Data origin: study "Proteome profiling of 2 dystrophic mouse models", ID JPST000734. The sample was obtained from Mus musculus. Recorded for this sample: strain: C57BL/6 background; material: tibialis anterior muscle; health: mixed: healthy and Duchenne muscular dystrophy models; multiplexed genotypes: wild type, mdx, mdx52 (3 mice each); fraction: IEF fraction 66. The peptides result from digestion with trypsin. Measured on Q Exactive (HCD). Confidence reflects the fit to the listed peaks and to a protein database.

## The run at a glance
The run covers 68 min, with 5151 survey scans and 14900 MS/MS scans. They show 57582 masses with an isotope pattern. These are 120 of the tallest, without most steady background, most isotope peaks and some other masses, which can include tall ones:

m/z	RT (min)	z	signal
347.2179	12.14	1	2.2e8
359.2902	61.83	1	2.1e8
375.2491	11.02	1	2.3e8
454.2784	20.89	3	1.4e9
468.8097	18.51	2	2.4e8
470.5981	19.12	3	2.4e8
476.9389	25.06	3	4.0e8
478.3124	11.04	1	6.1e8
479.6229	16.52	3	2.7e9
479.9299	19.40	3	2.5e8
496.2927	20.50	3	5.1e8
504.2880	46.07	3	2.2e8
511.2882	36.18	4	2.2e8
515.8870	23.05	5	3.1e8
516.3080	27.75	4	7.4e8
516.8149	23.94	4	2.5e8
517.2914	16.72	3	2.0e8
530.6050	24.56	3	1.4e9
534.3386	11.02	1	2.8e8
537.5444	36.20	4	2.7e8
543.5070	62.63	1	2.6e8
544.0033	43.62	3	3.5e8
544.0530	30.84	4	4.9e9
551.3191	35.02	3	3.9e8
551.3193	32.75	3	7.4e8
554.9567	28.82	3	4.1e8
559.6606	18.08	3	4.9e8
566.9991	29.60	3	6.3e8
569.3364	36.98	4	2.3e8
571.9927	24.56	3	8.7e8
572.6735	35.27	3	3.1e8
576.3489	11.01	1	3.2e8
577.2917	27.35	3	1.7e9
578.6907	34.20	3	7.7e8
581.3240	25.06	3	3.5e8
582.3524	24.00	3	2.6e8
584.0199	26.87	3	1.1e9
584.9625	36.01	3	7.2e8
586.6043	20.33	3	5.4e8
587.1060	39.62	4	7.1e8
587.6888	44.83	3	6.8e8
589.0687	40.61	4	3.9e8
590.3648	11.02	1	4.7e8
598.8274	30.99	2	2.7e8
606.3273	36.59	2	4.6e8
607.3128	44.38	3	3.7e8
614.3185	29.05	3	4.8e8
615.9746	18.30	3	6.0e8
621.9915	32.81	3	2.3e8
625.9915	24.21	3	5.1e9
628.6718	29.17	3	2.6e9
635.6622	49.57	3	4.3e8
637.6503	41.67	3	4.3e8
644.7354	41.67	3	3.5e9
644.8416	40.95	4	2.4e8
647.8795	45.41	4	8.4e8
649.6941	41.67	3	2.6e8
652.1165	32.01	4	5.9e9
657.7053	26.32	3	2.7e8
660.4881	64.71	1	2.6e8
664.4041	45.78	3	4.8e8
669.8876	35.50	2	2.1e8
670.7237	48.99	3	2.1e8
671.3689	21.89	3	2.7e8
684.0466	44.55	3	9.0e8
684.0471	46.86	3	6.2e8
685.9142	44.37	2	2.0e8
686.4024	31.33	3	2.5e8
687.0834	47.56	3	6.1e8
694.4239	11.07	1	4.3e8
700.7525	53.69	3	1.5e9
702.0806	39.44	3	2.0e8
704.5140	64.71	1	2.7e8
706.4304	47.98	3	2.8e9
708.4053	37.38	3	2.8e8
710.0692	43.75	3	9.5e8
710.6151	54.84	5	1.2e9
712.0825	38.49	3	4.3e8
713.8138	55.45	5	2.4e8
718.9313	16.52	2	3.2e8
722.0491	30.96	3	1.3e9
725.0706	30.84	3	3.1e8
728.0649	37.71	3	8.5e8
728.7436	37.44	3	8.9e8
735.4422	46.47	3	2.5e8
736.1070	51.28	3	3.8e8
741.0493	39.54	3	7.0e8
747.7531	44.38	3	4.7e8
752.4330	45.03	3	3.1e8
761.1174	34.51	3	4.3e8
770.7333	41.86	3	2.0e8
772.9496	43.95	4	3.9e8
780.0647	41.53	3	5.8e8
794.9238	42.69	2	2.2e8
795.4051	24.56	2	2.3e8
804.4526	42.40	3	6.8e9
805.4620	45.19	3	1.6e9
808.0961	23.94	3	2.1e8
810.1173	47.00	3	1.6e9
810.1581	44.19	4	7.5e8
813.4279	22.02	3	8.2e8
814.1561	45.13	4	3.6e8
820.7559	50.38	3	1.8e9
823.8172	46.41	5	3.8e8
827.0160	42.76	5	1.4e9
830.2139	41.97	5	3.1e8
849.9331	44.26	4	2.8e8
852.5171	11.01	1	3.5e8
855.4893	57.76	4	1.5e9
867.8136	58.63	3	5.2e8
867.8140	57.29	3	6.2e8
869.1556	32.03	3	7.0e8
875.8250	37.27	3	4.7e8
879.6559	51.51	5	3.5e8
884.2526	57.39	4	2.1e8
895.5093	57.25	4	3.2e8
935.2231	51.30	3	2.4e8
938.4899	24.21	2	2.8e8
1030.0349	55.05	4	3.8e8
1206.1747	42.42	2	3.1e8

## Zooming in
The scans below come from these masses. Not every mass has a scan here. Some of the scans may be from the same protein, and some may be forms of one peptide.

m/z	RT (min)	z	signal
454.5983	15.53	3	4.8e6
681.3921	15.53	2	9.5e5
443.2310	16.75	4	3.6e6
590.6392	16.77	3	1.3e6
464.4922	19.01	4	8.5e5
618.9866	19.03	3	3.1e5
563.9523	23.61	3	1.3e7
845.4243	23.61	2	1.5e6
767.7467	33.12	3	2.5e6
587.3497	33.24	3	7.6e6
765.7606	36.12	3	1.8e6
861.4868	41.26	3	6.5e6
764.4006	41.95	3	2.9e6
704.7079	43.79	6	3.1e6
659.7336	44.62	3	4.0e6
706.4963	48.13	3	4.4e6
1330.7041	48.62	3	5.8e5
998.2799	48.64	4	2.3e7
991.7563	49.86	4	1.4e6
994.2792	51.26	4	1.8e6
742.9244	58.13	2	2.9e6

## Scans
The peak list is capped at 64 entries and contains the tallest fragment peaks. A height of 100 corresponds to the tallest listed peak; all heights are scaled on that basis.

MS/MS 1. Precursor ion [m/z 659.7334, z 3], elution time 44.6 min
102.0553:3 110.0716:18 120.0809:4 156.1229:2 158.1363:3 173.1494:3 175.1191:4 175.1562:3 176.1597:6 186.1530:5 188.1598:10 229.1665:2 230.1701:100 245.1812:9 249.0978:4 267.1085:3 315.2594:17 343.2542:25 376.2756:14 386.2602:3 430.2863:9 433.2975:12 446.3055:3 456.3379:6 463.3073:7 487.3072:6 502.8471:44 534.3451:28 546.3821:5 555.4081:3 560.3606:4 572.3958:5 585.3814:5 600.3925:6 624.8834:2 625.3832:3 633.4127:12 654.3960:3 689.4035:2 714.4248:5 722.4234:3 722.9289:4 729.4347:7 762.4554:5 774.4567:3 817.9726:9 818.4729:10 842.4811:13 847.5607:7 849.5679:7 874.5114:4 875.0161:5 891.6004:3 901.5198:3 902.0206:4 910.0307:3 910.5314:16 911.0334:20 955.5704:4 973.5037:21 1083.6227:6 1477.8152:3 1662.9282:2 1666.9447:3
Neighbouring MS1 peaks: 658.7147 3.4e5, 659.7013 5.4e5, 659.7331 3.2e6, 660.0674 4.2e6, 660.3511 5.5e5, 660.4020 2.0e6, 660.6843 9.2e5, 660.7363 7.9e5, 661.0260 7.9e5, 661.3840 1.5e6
Annotation: 376.2756 y1 +K[TMT6plex]; 433.2975 y2 +G; 534.3451 y3 +T; 891.6004 y4 +K[TMT6plex]; 446.3055 y4 2+; 502.8471 y5 2+ +L; 560.3606 y6 2+ +D; 624.8834 y7 2+ +E; 689.4035 y8 2+ +E; 774.4567 y10 2+ +GL; 817.9726 y11 2+ +S; 343.2542 b1 +[TMT6plex]-I; 430.2863 b2 +S; 487.3072 b3 +G; 600.3925 b4 +L; 729.4347 b5 +E; 973.5037 b7 +ED; 722.4234 b9 2+ +LK[TMT6plex]; 315.2594 a1; 572.3958 a4; 102.0553 immonium E; 230.1701 cleaved tag; 625.3832 y7 2+ M+1; 722.9289 b9 2+ M+1; 818.4729 y11 2+ M+1
Putative IDs:
1. [TMT6plex]-ISGLEEDLK[TMT6plex]TGK[TMT6plex] - confident
Protein: Rho-associated protein kinase 2 (Rock2, P70336)

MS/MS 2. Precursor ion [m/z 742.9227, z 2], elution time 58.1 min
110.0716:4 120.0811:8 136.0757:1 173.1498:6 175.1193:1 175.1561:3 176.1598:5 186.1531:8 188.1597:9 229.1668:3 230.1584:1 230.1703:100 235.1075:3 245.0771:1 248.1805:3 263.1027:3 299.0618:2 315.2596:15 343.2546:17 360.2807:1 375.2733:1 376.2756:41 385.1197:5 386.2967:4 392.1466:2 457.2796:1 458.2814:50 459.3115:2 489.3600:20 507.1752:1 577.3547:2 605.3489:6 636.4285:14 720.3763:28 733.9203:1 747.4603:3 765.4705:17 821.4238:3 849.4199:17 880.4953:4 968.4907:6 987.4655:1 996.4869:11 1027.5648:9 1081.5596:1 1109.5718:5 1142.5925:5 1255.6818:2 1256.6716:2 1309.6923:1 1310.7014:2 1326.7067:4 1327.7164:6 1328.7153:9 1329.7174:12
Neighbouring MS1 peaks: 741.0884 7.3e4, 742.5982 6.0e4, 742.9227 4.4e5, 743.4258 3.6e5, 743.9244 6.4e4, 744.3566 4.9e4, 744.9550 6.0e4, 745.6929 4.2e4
Annotation: 376.2756 y1 +K[TMT6plex]; 489.3600 y2 +L; 636.4285 y3 +F; 765.4705 y4 +E; 880.4953 y5 +D; 1027.5648 y6 +F; 1142.5925 y7 +D; 343.2546 b1 +[TMT6plex]-I; 458.2814 b2 +D; 605.3489 b3 +F; 720.3763 b4 +D; 849.4199 b5 +E; 996.4869 b6 +F; 1109.5718 b7 +L; 747.4603 y4-H2O; 315.2596 a1; 577.3547 a3; 821.4238 a5; 968.4907 a6; 733.9203 precursor-H2O 2+; 235.1075 internal DF-CO; 245.0771 internal DE; 263.1027 internal DF; 392.1466 internal FDE; 507.1752 internal DFDE; 120.0811 immonium F; 230.1703 cleaved tag
Putative IDs:
1. [TMT6plex]-IDFDEFLK[TMT6plex] - confident
Protein: Troponin C, skeletal muscle (Tnnc2, P20801)

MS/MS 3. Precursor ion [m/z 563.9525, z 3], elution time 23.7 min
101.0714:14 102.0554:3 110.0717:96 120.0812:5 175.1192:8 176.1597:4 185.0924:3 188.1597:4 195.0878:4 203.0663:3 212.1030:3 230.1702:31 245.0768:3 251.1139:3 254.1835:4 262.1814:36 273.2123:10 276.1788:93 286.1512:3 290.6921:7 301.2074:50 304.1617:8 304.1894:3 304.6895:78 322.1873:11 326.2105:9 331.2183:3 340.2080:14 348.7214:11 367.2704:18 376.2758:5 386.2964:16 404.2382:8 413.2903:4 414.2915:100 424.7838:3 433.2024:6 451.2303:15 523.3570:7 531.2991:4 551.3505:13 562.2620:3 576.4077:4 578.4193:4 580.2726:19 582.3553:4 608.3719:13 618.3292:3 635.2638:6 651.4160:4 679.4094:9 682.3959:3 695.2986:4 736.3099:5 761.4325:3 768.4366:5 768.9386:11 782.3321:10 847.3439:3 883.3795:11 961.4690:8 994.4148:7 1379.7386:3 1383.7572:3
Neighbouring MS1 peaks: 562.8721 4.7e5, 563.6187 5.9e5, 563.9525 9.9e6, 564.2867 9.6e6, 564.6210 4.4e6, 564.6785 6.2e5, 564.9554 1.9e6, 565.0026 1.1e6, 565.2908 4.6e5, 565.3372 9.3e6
Annotation: 322.1873 y2 +RF; 451.2303 y3 +E; 580.2726 y4 +E; 695.2986 y5 +D; 782.3321 y6 +S; 883.3795 y7 +T; 301.2074 b1 +[TMT6plex]-A; 414.2915 b2 +L; 551.3505 b3 +H; 276.1788 b3 2+; 608.3719 b4 +G; 304.6895 b4 2+; 679.4094 b5 +A; 340.2080 b5 2+; 404.2382 b6 2+ +Q; 562.2620 y4-H2O; 994.4148 y8-NH3; 273.2123 a1; 386.2964 a2; 523.3570 a3; 651.4160 a5; 195.0878 internal HG; 203.0663 internal SD; 245.0768 internal DE; 286.1512 internal ER; 101.0714 immonium Q; 102.0554 immonium E; 110.0717 immonium H; 120.0812 immonium F; 230.1702 cleaved tag
Putative IDs:
1. [TMT6plex]-ALHGAQTSDEERF - confident
Protein: SRA stem-loop-interacting RNA-binding protein, mitochondrial (Slirp, Q9D8T7)

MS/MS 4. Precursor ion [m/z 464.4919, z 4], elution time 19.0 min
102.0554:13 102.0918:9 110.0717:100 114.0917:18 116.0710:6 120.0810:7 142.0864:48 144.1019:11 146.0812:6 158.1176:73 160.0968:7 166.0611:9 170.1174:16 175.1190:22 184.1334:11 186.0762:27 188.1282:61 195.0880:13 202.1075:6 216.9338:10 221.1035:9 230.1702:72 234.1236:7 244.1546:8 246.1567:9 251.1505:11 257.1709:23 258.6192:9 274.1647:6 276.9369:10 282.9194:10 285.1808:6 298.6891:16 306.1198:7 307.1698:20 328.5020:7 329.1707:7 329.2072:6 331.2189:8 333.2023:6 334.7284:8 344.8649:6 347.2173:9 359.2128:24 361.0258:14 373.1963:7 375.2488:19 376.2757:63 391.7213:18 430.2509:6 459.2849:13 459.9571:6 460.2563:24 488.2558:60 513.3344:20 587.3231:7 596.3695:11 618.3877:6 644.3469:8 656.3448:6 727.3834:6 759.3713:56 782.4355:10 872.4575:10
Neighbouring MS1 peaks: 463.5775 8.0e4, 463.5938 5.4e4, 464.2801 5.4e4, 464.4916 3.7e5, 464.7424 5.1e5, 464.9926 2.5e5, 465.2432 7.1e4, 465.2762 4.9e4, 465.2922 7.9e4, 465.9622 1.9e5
Annotation: 376.2757 y1 +K[TMT6plex]; 513.3344 y2 +H; 257.1709 y2 2+; 328.5020 y6 3+; 359.2128 b1 +[TMT6plex]-E; 488.2558 b2 +E; 587.3231 b3 +V; 644.3469 b4 +G; 759.3713 b5 +D; 872.4575 b6 +L; 596.3695 y3-CH4SO; 782.4355 y5-CH4SO; 331.2189 a1; 460.2563 a2; 102.0554 immonium E; 110.0717 immonium H; 230.1702 cleaved tag
Putative IDs:
1. [TMT6plex]-EEVGDLHGEM[Oxidation]HK[TMT6plex] - confident
Protein: Centrosomal protein of 170 kDa (Cep170, Q6A065)

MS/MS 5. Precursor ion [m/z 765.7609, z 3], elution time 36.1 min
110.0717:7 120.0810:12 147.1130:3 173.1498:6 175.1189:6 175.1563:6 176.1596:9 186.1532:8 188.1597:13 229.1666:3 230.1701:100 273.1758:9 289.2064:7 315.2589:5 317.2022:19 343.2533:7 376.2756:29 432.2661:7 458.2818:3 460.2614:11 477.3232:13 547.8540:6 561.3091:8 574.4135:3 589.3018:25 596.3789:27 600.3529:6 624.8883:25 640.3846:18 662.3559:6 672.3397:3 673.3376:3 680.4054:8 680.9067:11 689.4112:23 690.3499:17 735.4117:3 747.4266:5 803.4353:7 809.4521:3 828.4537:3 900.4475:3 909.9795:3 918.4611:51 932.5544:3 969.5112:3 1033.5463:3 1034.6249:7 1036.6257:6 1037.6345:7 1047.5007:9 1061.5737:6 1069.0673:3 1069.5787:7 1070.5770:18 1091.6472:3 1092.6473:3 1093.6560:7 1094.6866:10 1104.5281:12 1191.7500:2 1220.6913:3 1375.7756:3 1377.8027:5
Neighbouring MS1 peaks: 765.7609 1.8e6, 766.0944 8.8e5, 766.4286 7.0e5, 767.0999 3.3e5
Annotation: 376.2756 y1 +K[TMT6plex]; 477.3232 y2 +T; 640.3846 y3 +Y; 547.8540 y5 2+ +PK[TMT6plex]; 1191.7500 y6 +P; 596.3789 y6 2+; 624.8883 y7 2+ +G; 1377.8027 y8 +E; 689.4112 y8 2+; 317.2022 b1 +[TMT6plex]-S; 460.2614 b2 +E[Methyl]; 589.3018 b3 +E; 690.3499 b4 +T; 803.4353 b5 +L; 918.4611 b6 +D; 1047.5007 b7 +E; 1104.5281 b8 +G; 828.4537 b11 2+ +PPK[TMT6plex]; 909.9795 b12 2+ +Y; 680.4054 y8-H2O 2+; 672.3397 b4-H2O; 900.4475 b6-H2O; 289.2064 a1; 432.2661 a2; 561.3091 a3; 662.3559 a4; 230.1701 cleaved tag; 680.9067 y8-H2O 2+ M+1
Putative IDs:
1. [TMT6plex]-SE[Methyl]ETLDEGPPK[TMT6plex]YTK[TMT6plex] - probable
Protein: Peptidyl-prolyl cis-trans isomerase FKBP3 (Fkbp3, Q62446)

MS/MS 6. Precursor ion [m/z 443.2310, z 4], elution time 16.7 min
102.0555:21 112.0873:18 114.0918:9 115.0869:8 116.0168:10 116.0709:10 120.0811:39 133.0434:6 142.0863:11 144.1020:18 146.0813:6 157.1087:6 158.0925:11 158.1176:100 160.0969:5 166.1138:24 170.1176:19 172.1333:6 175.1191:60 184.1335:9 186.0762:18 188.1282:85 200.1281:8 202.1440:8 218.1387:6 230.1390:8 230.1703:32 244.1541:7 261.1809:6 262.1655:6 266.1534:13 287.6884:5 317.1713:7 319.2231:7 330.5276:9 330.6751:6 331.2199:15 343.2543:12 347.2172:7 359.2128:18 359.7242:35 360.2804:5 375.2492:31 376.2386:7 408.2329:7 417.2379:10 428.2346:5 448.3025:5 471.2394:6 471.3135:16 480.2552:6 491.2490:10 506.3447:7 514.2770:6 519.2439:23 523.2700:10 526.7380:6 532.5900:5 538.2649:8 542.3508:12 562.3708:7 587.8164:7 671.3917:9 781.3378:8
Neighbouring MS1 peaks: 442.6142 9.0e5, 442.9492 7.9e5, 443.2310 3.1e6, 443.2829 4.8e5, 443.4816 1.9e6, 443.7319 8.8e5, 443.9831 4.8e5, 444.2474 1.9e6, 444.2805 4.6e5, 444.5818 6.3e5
Annotation: 175.1191 y1 +R; 359.7242 y4 2+ +GK[TMT6plex]E; 417.2379 y5 2+ +D; 330.5276 y6 3+ +R; 471.2394 y9 3+ +C[Carbamidomethyl]FD; 359.2128 b1 +[TMT6plex]-E; 519.2439 b2 +C[Carbamidomethyl]; 781.3378 b4 +FD; 526.7380 b6 2+ +RD; 157.1087 y1-H2O; 158.0925 y1-NH3; 408.2329 y5-H2O 2+; 491.2490 a2; 102.0555 immonium E; 112.0873 immonium R-NH3; 120.0811 immonium F; 133.0434 immonium C(cam); 230.1703 cleaved tag
Putative IDs:
1. [TMT6plex]-EC[Carbamidomethyl]FDRDGK[TMT6plex]ER - confident
Protein: Major vault protein (Mvp, Q9EQK5)

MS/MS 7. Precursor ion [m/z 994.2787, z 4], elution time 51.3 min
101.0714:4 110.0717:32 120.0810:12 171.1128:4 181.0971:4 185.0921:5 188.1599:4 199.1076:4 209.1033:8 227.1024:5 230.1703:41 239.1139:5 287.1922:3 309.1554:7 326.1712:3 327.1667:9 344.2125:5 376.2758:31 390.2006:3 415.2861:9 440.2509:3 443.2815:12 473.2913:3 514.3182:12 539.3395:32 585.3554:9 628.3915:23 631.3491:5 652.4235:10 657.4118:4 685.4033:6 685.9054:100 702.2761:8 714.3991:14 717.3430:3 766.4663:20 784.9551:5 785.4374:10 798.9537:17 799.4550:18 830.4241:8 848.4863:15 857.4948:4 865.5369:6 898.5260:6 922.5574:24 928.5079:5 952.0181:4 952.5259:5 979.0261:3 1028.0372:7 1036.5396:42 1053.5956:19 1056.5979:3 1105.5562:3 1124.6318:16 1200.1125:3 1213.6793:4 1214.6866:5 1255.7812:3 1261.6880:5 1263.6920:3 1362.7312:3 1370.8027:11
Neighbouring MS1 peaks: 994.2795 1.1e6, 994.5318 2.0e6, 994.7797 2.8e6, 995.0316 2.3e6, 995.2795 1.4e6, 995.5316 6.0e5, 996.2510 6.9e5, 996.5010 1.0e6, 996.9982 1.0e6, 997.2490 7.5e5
Annotation: 376.2758 y1 +K[TMT6plex]; 539.3395 y2 +Y; 652.4235 y3 +I; 766.4663 y4 +N; 865.5369 y5 +V; 922.5574 y6 +G; 1053.5956 y7 +M; 1124.6318 y8 +A; 1261.6880 y9 +H; 631.3491 y9 2+; 1362.7312 y10 +T; 952.0181 y15 2+; 287.1922 b1 +[TMT6plex]-G; 344.2125 b2 +G; 443.2815 b3 +V; 514.3182 b4 +A; 585.3554 b5 +A; 714.3991 b6 +E; 785.4374 b7 +A; 898.5260 b8 +L; 1255.7812 b9 +K[TMT6plex]; 628.3915 b9 2+; 1370.8027 b10 +D; 685.9054 b10 2+; 798.9537 b12 2+ +PE; 848.4863 b13 2+ +V; 928.5079 b14 2+ +C[Carbamidomethyl]; 979.0261 b15 2+ +T; 1036.5396 b16 2+ +D; 415.2861 a3; 171.1128 internal VA; 181.0971 internal PT-H2O; 199.1076 internal PT; 209.1033 internal HA; 227.1024 internal PE; 239.1139 internal TH; 309.1554 internal PTQ-H2O; 326.1712 internal PEV; 327.1667 internal PTQ; 440.2509 internal PTQL; 473.2913 internal K[TMT6plex]D; 657.4118 internal ALK[TMT6plex]D; 702.2761 internal PEVC[Carbamidomethyl]TD; 101.0714 immonium Q; 110.0717 immonium H; 230.1703 cleaved tag; 799.4550 b12 2+ M+1; 952.5259 y15 2+ M+1
Putative IDs:
1. [TMT6plex]-GGVAAEALK[TMT6plex]DPEVC[Carbamidomethyl]TDPTQLTTHAMGVNIYK[TMT6plex] - confident
Protein: Large ribosomal subunit protein mL54 (Mrpl54, Q9CPW3)

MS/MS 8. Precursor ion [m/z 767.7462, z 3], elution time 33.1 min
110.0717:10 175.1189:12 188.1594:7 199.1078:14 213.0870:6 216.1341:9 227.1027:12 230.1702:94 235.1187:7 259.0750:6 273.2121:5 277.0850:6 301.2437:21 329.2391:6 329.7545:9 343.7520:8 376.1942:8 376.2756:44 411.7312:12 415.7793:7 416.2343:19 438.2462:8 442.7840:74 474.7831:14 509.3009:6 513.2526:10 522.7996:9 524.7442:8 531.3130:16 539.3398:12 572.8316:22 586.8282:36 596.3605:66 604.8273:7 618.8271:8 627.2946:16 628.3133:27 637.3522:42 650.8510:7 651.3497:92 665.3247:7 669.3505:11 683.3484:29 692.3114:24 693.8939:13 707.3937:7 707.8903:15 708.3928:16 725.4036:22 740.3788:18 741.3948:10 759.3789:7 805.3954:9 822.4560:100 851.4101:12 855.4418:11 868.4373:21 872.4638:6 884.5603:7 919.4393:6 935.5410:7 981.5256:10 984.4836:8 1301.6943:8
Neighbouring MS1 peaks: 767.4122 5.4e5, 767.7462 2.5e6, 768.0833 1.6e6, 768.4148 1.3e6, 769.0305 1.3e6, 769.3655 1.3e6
Annotation: 376.2756 y1 +K[TMT6plex]; 539.3398 y2 +Y; 596.3605 y3 +G; 725.4036 y4 +E; 822.4560 y5 +P; 411.7312 y5 2+; 935.5410 y6 +I; 329.2391 b1 +[TMT6plex]-V; 343.7520 b2 2+ +K[TMT6plex]; 474.7831 b4 2+ +M[Oxidation]D; 618.8271 b6 2+ +C[Carbamidomethyl]Q; 683.3484 b7 2+ +E; 707.3937 y4-H2O; 884.5603 b4-CH4SO; 1301.6943 b7-CH4SO; 301.2437 a1; 230.1702 cleaved tag; 708.3928 y4-H2O M+1
Putative IDs:
1. [TMT6plex]-VK[TMT6plex]M[Oxidation]DC[Carbamidomethyl]QEIPEGYK[TMT6plex] picked at isotope +1 - confident
Protein: Filamin-B (Flnb, Q80X90)

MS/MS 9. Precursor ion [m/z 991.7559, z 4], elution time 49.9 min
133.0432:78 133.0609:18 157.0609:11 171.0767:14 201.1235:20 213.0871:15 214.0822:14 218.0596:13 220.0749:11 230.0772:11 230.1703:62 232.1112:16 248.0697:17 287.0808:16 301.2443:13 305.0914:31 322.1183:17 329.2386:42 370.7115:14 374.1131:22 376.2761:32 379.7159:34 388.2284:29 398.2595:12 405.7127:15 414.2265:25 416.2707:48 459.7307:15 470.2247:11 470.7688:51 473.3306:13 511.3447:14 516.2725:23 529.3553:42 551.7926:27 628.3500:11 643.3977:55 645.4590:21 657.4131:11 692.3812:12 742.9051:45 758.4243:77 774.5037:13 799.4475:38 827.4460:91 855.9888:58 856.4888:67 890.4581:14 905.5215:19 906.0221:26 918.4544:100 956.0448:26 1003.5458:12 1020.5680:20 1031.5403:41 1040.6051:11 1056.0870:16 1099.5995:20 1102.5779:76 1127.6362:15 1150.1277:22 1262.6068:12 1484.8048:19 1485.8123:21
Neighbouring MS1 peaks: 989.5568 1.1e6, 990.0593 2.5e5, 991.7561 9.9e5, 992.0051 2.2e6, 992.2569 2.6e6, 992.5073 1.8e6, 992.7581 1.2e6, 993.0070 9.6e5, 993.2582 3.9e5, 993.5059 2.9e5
Annotation: 376.2761 y1 +K[TMT6plex]; 645.4590 y3 +LR; 774.5037 y4 +E; 1040.6051 y6 +HE; 1127.6362 y7 +S; 628.3500 y8 2+ +Q; 692.3812 y9 2+ +Q; 1484.8048 y10 +T; 742.9051 y10 2+; 799.4475 y11 2+ +I; 855.9888 y12 2+ +L; 905.5215 y13 2+ +V; 956.0448 y14 2+ +T; 1020.5680 y15 2+ +E; 1056.0870 y16 2+ +A; 1099.5995 y17 2+ +S; 1150.1277 y18 2+ +T; 329.2386 b1 +[TMT6plex]-V; 416.2707 b2 +S; 529.3553 b3 +L; 643.3977 b4 +N; 758.4243 b5 +D; 918.4544 b6 +C[Carbamidomethyl]; 1031.5403 b7 +L; 1102.5779 b8 +A; 1262.6068 b9 +C[Carbamidomethyl]; 398.2595 b2-H2O; 511.3447 b3-H2O; 301.2443 a1; 890.4581 a6; 1003.5458 a7; 201.1235 internal SL; 218.0596 internal GC[Carbamidomethyl]; 220.0749 internal C[Carbamidomethyl]S-CO; 230.0772 internal ND; 248.0697 internal C[Carbamidomethyl]S; 287.0808 internal C[Carbamidomethyl]SG-H2O; 305.0914 internal C[Carbamidomethyl]SG; 133.0432 immonium C(cam); 230.1703 cleaved tag; 856.4888 y12 2+ M+1; 906.0221 y13 2+ M+1; 1485.8123 y10 M+1
Putative IDs:
1. [TMT6plex]-VSLNDC[Carbamidomethyl]LAC[Carbamidomethyl]SGC[Carbamidomethyl]VTSAETVLITQQSHEELRK[TMT6plex] - confident
Protein: Cytosolic iron-sulfur assembly component 3 (Ciao3, Q7TMW6)

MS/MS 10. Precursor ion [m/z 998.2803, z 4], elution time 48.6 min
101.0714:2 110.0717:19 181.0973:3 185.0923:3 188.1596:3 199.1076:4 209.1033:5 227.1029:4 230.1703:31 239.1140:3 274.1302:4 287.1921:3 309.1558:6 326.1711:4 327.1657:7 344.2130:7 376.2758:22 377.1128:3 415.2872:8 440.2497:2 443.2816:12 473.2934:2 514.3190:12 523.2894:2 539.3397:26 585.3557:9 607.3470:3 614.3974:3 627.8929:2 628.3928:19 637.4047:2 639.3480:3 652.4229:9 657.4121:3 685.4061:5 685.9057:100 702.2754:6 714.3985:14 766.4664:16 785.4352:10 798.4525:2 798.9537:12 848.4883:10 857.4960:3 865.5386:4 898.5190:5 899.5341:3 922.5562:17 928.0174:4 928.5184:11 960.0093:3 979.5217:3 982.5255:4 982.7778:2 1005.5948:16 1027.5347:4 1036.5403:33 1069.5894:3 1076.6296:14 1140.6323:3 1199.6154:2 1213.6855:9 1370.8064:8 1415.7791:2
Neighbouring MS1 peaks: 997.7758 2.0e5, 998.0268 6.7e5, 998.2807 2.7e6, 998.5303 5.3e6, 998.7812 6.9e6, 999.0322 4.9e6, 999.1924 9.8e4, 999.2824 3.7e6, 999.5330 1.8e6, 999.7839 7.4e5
Against scan 7, this peptide measures about 16.01 Da heavier. The peaks in common include that scan's b13 2+, b16 2+, y1, y2, y3, y4, y5 and y6. Shifted by that mass, divided by the ion's charge: that scan's y7 to 1069.5894, y8 to 1140.6323, y9 2+ to 639.3480, y15 2+ to 960.0093.
Annotation: 376.2758 y1 +K[TMT6plex]; 539.3397 y2 +Y; 652.4229 y3 +I; 766.4664 y4 +N; 865.5386 y5 +V; 922.5562 y6 +G; 1069.5894 y7 +M[Oxidation]; 1140.6323 y8 +A; 639.3480 y9 2+ +H; 960.0093 y15 2+; 287.1921 b1 +[TMT6plex]-G; 344.2130 b2 +G; 443.2816 b3 +V; 514.3190 b4 +A; 585.3557 b5 +A; 714.3985 b6 +E; 785.4352 b7 +A; 898.5190 b8 +L; 628.3928 b9 2+ +K[TMT6plex]; 1370.8064 b10 +D; 685.9057 b10 2+; 798.9537 b12 2+ +PE; 848.4883 b13 2+ +V; 1036.5403 b16 2+ +C[Carbamidomethyl]TD; 1199.6154 b19 2+ +PTQ; 1005.5948 y7-CH4SO; 1076.6296 y8-CH4SO; 1213.6855 y9-CH4SO; 607.3470 y9-CH4SO 2+; 1415.7791 y11-CH4SO; 928.0174 y15-CH4SO 2+; 1027.5347 b16-H2O 2+; 415.2872 a3; 181.0973 internal PT-H2O; 199.1076 internal PT; 209.1033 internal HA; 227.1029 internal PE; 239.1140 internal TH; 309.1558 internal PTQ-H2O; 326.1711 internal PEV; 327.1657 internal PTQ; 377.1128 internal C[Carbamidomethyl]TD; 440.2497 internal PTQL; 473.2934 internal K[TMT6plex]D; 657.4121 internal ALK[TMT6plex]D; 702.2754 internal PEVC[Carbamidomethyl]TD; 101.0714 immonium Q; 110.0717 immonium H; 230.1703 cleaved tag
Putative IDs:
1. [TMT6plex]-GGVAAEALK[TMT6plex]DPEVC[Carbamidomethyl]TDPTQLTTHAM[Oxidation]GVNIYK[TMT6plex] - confident
Protein: Large ribosomal subunit protein mL54 (Mrpl54, Q9CPW3)

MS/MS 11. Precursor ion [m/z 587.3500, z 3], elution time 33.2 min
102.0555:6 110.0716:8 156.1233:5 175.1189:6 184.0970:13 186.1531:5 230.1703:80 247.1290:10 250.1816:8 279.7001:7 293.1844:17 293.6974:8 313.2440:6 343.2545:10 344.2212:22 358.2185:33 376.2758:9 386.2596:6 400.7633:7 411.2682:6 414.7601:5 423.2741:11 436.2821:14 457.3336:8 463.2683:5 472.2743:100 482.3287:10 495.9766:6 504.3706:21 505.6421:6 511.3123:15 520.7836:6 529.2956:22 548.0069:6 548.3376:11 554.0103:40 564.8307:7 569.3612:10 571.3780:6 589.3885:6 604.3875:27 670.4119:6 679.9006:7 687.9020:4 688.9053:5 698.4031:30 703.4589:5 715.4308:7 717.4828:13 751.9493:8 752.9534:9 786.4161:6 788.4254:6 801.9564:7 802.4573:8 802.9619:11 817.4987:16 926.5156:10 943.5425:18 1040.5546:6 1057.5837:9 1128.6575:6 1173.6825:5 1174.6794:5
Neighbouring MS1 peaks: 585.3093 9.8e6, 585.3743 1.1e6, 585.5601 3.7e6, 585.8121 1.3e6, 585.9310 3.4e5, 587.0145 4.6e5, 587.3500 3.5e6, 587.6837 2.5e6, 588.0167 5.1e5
Annotation: 376.2758 y1 +K[TMT6plex]; 604.3875 y2 +K[Succinyl]; 703.4589 y3 +V; 817.4987 y4 +N; 343.2545 b1 +[TMT6plex]-L; 250.1816 b2 2+ +R; 293.6974 b3 2+ +S; 715.4308 b4 +E; 358.2185 b4 2+; 414.7601 b5 2+ +I; 943.5425 b6 +D; 472.2743 b6 2+; 1057.5837 b7 +N; 529.2956 b7 2+; 482.3287 b2-NH3; 569.3612 b3-NH3; 698.4031 b4-NH3; 926.5156 b6-NH3; 463.2683 b6-H2O 2+; 1040.5546 b7-NH3; 520.7836 b7-NH3 2+; 102.0555 immonium E; 230.1703 cleaved tag
Putative IDs:
1. [TMT6plex]-LRSEIDNVK[Succinyl]K[TMT6plex] - probable
Protein: Keratin, type II cytoskeletal 1 (KRT1, P04264, Homo sapiens) (or a close relative), a common contaminant

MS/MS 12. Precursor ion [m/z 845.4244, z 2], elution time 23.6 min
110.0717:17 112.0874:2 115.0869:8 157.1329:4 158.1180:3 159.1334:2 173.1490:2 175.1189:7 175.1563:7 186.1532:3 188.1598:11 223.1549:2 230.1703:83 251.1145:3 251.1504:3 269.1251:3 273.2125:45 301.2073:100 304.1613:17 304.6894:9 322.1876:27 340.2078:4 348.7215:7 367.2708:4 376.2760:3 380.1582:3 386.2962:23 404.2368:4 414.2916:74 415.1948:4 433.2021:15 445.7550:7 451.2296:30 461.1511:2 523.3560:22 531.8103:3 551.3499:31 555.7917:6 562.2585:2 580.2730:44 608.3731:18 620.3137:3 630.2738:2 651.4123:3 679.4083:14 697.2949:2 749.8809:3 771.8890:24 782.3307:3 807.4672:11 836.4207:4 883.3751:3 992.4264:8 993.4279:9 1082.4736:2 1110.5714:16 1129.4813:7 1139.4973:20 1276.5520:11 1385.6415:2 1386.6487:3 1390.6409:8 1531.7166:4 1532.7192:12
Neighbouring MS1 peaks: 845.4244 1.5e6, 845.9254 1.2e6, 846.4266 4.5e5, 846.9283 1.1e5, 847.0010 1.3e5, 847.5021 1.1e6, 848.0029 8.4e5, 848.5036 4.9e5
Same neutral mass as scan 3, at another charge and at about the same time. Shared peaks include that scan's b4, b5, b6 2+, y2, y3, y4, y6 and y7.
Annotation: 322.1876 y2 +RF; 451.2296 y3 +E; 580.2730 y4 +E; 782.3307 y6 +SD; 883.3751 y7 +T; 1082.4736 y9 +AQ; 1139.4973 y10 +G; 1276.5520 y11 +H; 301.2073 b1 +[TMT6plex]-A; 414.2916 b2 +L; 551.3499 b3 +H; 608.3731 b4 +G; 679.4083 b5 +A; 807.4672 b6 +Q; 404.2368 b6 2+; 1110.5714 b9 +TSD; 555.7917 b9 2+; 620.3137 b10 2+ +E; 562.2585 y4-H2O; 993.4279 y8-H2O; 630.2738 y11-NH3 2+; 445.7550 b7-H2O 2+; 273.2125 a1; 386.2962 a2; 523.3560 a3; 651.4123 a5; 836.4207 precursor-H2O 2+; 223.1549 internal LH-CO; 251.1504 internal LH; 415.1948 internal EER; 461.1511 internal SDEE; 110.0717 immonium H; 112.0874 immonium R-NH3; 230.1703 cleaved tag
Putative IDs:
1. [TMT6plex]-ALHGAQTSDEERF - confident
Protein: SRA stem-loop-interacting RNA-binding protein, mitochondrial (Slirp, Q9D8T7)

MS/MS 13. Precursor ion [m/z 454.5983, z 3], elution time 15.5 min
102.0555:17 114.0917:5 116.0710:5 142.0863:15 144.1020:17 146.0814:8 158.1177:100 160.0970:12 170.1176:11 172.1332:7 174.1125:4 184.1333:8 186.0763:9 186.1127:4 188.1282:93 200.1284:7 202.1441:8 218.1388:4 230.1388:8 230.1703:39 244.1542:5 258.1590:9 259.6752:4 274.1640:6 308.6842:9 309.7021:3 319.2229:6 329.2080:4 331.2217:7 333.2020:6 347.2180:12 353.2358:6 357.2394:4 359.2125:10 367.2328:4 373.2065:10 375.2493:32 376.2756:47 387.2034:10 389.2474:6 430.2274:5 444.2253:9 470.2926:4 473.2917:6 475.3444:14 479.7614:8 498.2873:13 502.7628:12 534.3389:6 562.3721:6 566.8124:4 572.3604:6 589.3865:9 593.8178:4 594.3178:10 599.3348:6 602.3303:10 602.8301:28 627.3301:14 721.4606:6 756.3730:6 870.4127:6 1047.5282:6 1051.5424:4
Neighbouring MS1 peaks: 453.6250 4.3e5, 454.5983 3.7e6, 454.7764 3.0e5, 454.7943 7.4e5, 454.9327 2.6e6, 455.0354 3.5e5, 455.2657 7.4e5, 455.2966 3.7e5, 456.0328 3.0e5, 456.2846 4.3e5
Annotation: 376.2756 y1 +K[TMT6plex]; 475.3444 y2 +V; 589.3865 y3 +N; 359.2125 b1 +[TMT6plex]-E; 258.1590 b2 2+ +R; 387.2034 b4 2+ +EE; 444.2253 b5 2+ +N; 572.3604 y3-NH3; 498.2873 b2-NH3; 627.3301 b3-NH3; 756.3730 b4-NH3; 870.4127 b5-NH3; 331.2217 a1; 102.0555 immonium E; 230.1703 cleaved tag
Putative IDs:
1. [TMT6plex]-EREENVK[TMT6plex] - confident
Protein: Cullin-associated NEDD8-dissociated protein 2 (Cand2, Q6ZQ73) (or a close relative)

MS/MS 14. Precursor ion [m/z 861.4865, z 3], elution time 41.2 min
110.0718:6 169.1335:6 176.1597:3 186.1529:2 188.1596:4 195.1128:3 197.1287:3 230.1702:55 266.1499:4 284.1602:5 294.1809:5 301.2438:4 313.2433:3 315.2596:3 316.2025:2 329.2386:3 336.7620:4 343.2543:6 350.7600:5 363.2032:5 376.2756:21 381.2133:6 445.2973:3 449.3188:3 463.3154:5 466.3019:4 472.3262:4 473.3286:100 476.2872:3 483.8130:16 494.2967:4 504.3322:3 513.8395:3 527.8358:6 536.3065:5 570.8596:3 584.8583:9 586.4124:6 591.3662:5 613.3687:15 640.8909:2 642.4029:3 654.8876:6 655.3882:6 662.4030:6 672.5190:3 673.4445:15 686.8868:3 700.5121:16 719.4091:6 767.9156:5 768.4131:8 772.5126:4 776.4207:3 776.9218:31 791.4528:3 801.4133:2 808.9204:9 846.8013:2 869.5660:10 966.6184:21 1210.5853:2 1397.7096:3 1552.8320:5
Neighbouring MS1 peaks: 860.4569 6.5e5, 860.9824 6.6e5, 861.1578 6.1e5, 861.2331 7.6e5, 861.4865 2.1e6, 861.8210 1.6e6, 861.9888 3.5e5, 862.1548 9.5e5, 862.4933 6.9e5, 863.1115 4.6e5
Annotation: 376.2756 y1 +K[TMT6plex]; 473.3286 y2 +P; 586.4124 y3 +L; 673.4445 y4 +S; 772.5126 y5 +V; 869.5660 y6 +P; 966.6184 y7 +P; 483.8130 y7 2+; 343.2543 b1 +[TMT6plex]-L; 700.5121 b2 +K[TMT6plex]; 350.7600 b2 2+; 463.3154 b4 2+ +PQ; 527.8358 b5 2+ +E; 584.8583 b6 2+ +N; 613.3687 b7 2+ +G; 686.8868 b8 2+ +M[Oxidation]; 808.9204 b10 2+ +ED; 1397.7096 y11-NH3; 1552.8320 b10-CH4SO; 315.2596 a1; 672.5190 a2; 169.1335 internal PV-CO; 195.1128 internal PP; 197.1287 internal PV; 266.1499 internal PVS-H2O; 284.1602 internal PVS; 294.1809 internal PPV; 381.2133 internal PPVS; 494.2967 internal PPVSL; 230.1702 cleaved tag
Putative IDs:
1. [TMT6plex]-LK[TMT6plex]PQENGM[Oxidation]EDPPVSLPK[TMT6plex] - confident
Protein: Nucleolar protein 56 (Nop56, Q9D6Z1)

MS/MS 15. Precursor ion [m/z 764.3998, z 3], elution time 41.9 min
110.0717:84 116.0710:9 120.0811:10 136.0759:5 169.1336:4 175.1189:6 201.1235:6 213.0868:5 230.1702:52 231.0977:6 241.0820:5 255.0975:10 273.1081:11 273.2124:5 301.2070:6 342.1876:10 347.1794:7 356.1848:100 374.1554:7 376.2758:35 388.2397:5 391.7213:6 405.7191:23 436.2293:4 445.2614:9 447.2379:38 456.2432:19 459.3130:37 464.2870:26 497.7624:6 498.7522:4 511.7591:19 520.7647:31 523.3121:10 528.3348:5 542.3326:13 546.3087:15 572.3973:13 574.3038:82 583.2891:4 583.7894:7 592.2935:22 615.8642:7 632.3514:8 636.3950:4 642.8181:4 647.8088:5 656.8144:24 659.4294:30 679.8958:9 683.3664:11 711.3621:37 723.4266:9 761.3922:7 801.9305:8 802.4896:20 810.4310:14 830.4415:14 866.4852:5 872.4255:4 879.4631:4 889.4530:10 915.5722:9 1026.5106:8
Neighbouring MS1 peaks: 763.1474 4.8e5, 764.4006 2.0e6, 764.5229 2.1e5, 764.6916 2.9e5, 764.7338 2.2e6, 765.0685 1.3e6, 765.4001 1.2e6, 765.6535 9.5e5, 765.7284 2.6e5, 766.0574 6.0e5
Annotation: 376.2758 y1 +K[TMT6plex]; 523.3121 y2 +M[Oxidation]; 636.3950 y3 +L; 723.4266 y4 +S; 866.4852 y5 +E[Methyl]; 301.2070 b1 +[TMT6plex]-A; 388.2397 b2 +S; 445.2614 b3 +G; 574.3038 b4 +E; 711.3621 b5 +H; 356.1848 b5 2+; 810.4310 b6 +V; 405.7191 b6 2+; 456.2432 b7 2+ +T; 520.7647 b8 2+ +E; 592.2935 b9 2+ +E[Methyl]; 656.8144 b10 2+ +E; 459.3130 y2-CH4SO; 572.3973 y3-CH4SO; 659.4294 y4-CH4SO; 802.4896 y5-CH4SO; 915.5722 y6-CH4SO; 347.1794 b5-H2O 2+; 447.2379 b7-H2O 2+; 511.7591 b8-H2O 2+; 583.2891 b9-H2O 2+; 647.8088 b10-H2O 2+; 273.2124 a1; 546.3087 a4; 683.3664 a5; 201.1235 internal VT; 213.0868 internal TE-H2O; 231.0977 internal TE; 255.0975 internal EE[Methyl]-H2O; 273.1081 internal EE[Methyl]; 374.1554 internal TEE[Methyl]; 110.0717 immonium H; 230.1702 cleaved tag
Putative IDs:
1. [TMT6plex]-ASGEHVTEE[Methyl]EIE[Methyl]SLM[Oxidation]K[TMT6plex] - likely
2. [TMT6plex]-ASGEHVTE[Methyl]EEIE[Methyl]SLM[Oxidation]K[TMT6plex] - unlikely
The site of the modification is ambiguous.
Protein: Troponin C, skeletal muscle (Tnnc2, P20801)

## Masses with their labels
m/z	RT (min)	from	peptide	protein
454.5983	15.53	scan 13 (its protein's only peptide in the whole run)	[TMT6plex]-EREENVK[TMT6plex]	Cand2 (or a close relative) (rests on one peptide)
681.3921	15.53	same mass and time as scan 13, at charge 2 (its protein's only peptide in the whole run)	[TMT6plex]-EREENVK[TMT6plex]	Cand2 (or a close relative) (rests on one peptide)
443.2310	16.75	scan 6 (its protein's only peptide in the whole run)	[TMT6plex]-EC[Carbamidomethyl]FDRDGK[TMT6plex]ER	Mvp (rests on one peptide)
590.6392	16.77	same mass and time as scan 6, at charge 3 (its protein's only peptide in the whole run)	[TMT6plex]-EC[Carbamidomethyl]FDRDGK[TMT6plex]ER	Mvp (rests on one peptide)
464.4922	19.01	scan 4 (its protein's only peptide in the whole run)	[TMT6plex]-EEVGDLHGEM[Oxidation]HK[TMT6plex]	Cep170 (rests on one peptide)
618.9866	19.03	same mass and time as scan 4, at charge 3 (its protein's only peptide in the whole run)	[TMT6plex]-EEVGDLHGEM[Oxidation]HK[TMT6plex]	Cep170 (rests on one peptide)
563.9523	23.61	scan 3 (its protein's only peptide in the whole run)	[TMT6plex]-ALHGAQTSDEERF	Slirp (rests on one peptide)
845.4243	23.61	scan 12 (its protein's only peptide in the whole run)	[TMT6plex]-ALHGAQTSDEERF	Slirp (rests on one peptide)
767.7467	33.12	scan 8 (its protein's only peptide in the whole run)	[TMT6plex]-VK[TMT6plex]M[Oxidation]DC[Carbamidomethyl]QEIPEGYK[TMT6plex] picked at isotope +1	Flnb (rests on one peptide)
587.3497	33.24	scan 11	[TMT6plex]-LRSEIDNVK[Succinyl]K[TMT6plex]	KRT1 of Homo sapiens (or a close relative), a contaminant
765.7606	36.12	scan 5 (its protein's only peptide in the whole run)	[TMT6plex]-SE[Methyl]ETLDEGPPK[TMT6plex]YTK[TMT6plex]	Fkbp3 (rests on one peptide)
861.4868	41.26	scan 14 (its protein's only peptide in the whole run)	[TMT6plex]-LK[TMT6plex]PQENGM[Oxidation]EDPPVSLPK[TMT6plex]	Nop56 (rests on one peptide)
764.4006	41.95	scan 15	[TMT6plex]-ASGEHVTEE[Methyl]EIE[Methyl]SLM[Oxidation]K[TMT6plex] (site uncertain)	Tnnc2
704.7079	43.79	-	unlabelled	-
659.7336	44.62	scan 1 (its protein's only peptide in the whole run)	[TMT6plex]-ISGLEEDLK[TMT6plex]TGK[TMT6plex]	Rock2 (rests on one peptide)
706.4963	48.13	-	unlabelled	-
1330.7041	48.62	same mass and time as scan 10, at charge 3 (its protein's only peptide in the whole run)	[TMT6plex]-GGVAAEALK[TMT6plex]DPEVC[Carbamidomethyl]TDPTQLTTHAM[Oxidation]GVNIYK[TMT6plex]	Mrpl54 (rests on one peptide)
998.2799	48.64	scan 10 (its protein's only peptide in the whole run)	[TMT6plex]-GGVAAEALK[TMT6plex]DPEVC[Carbamidomethyl]TDPTQLTTHAM[Oxidation]GVNIYK[TMT6plex]	Mrpl54 (rests on one peptide)
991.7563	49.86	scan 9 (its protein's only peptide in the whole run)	[TMT6plex]-VSLNDC[Carbamidomethyl]LAC[Carbamidomethyl]SGC[Carbamidomethyl]VTSAETVLITQQSHEELRK[TMT6plex]	Ciao3 (rests on one peptide)
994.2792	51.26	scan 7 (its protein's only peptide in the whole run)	[TMT6plex]-GGVAAEALK[TMT6plex]DPEVC[Carbamidomethyl]TDPTQLTTHAMGVNIYK[TMT6plex]	Mrpl54 (rests on one peptide)
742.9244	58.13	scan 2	[TMT6plex]-IDFDEFLK[TMT6plex]	Tnnc2

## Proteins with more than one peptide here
- Scans 2 and 15: 2 peptides of Troponin C, skeletal muscle (Tnnc2, P20801). These scans cover residues 122-137 and 147-154 of its 160 residues.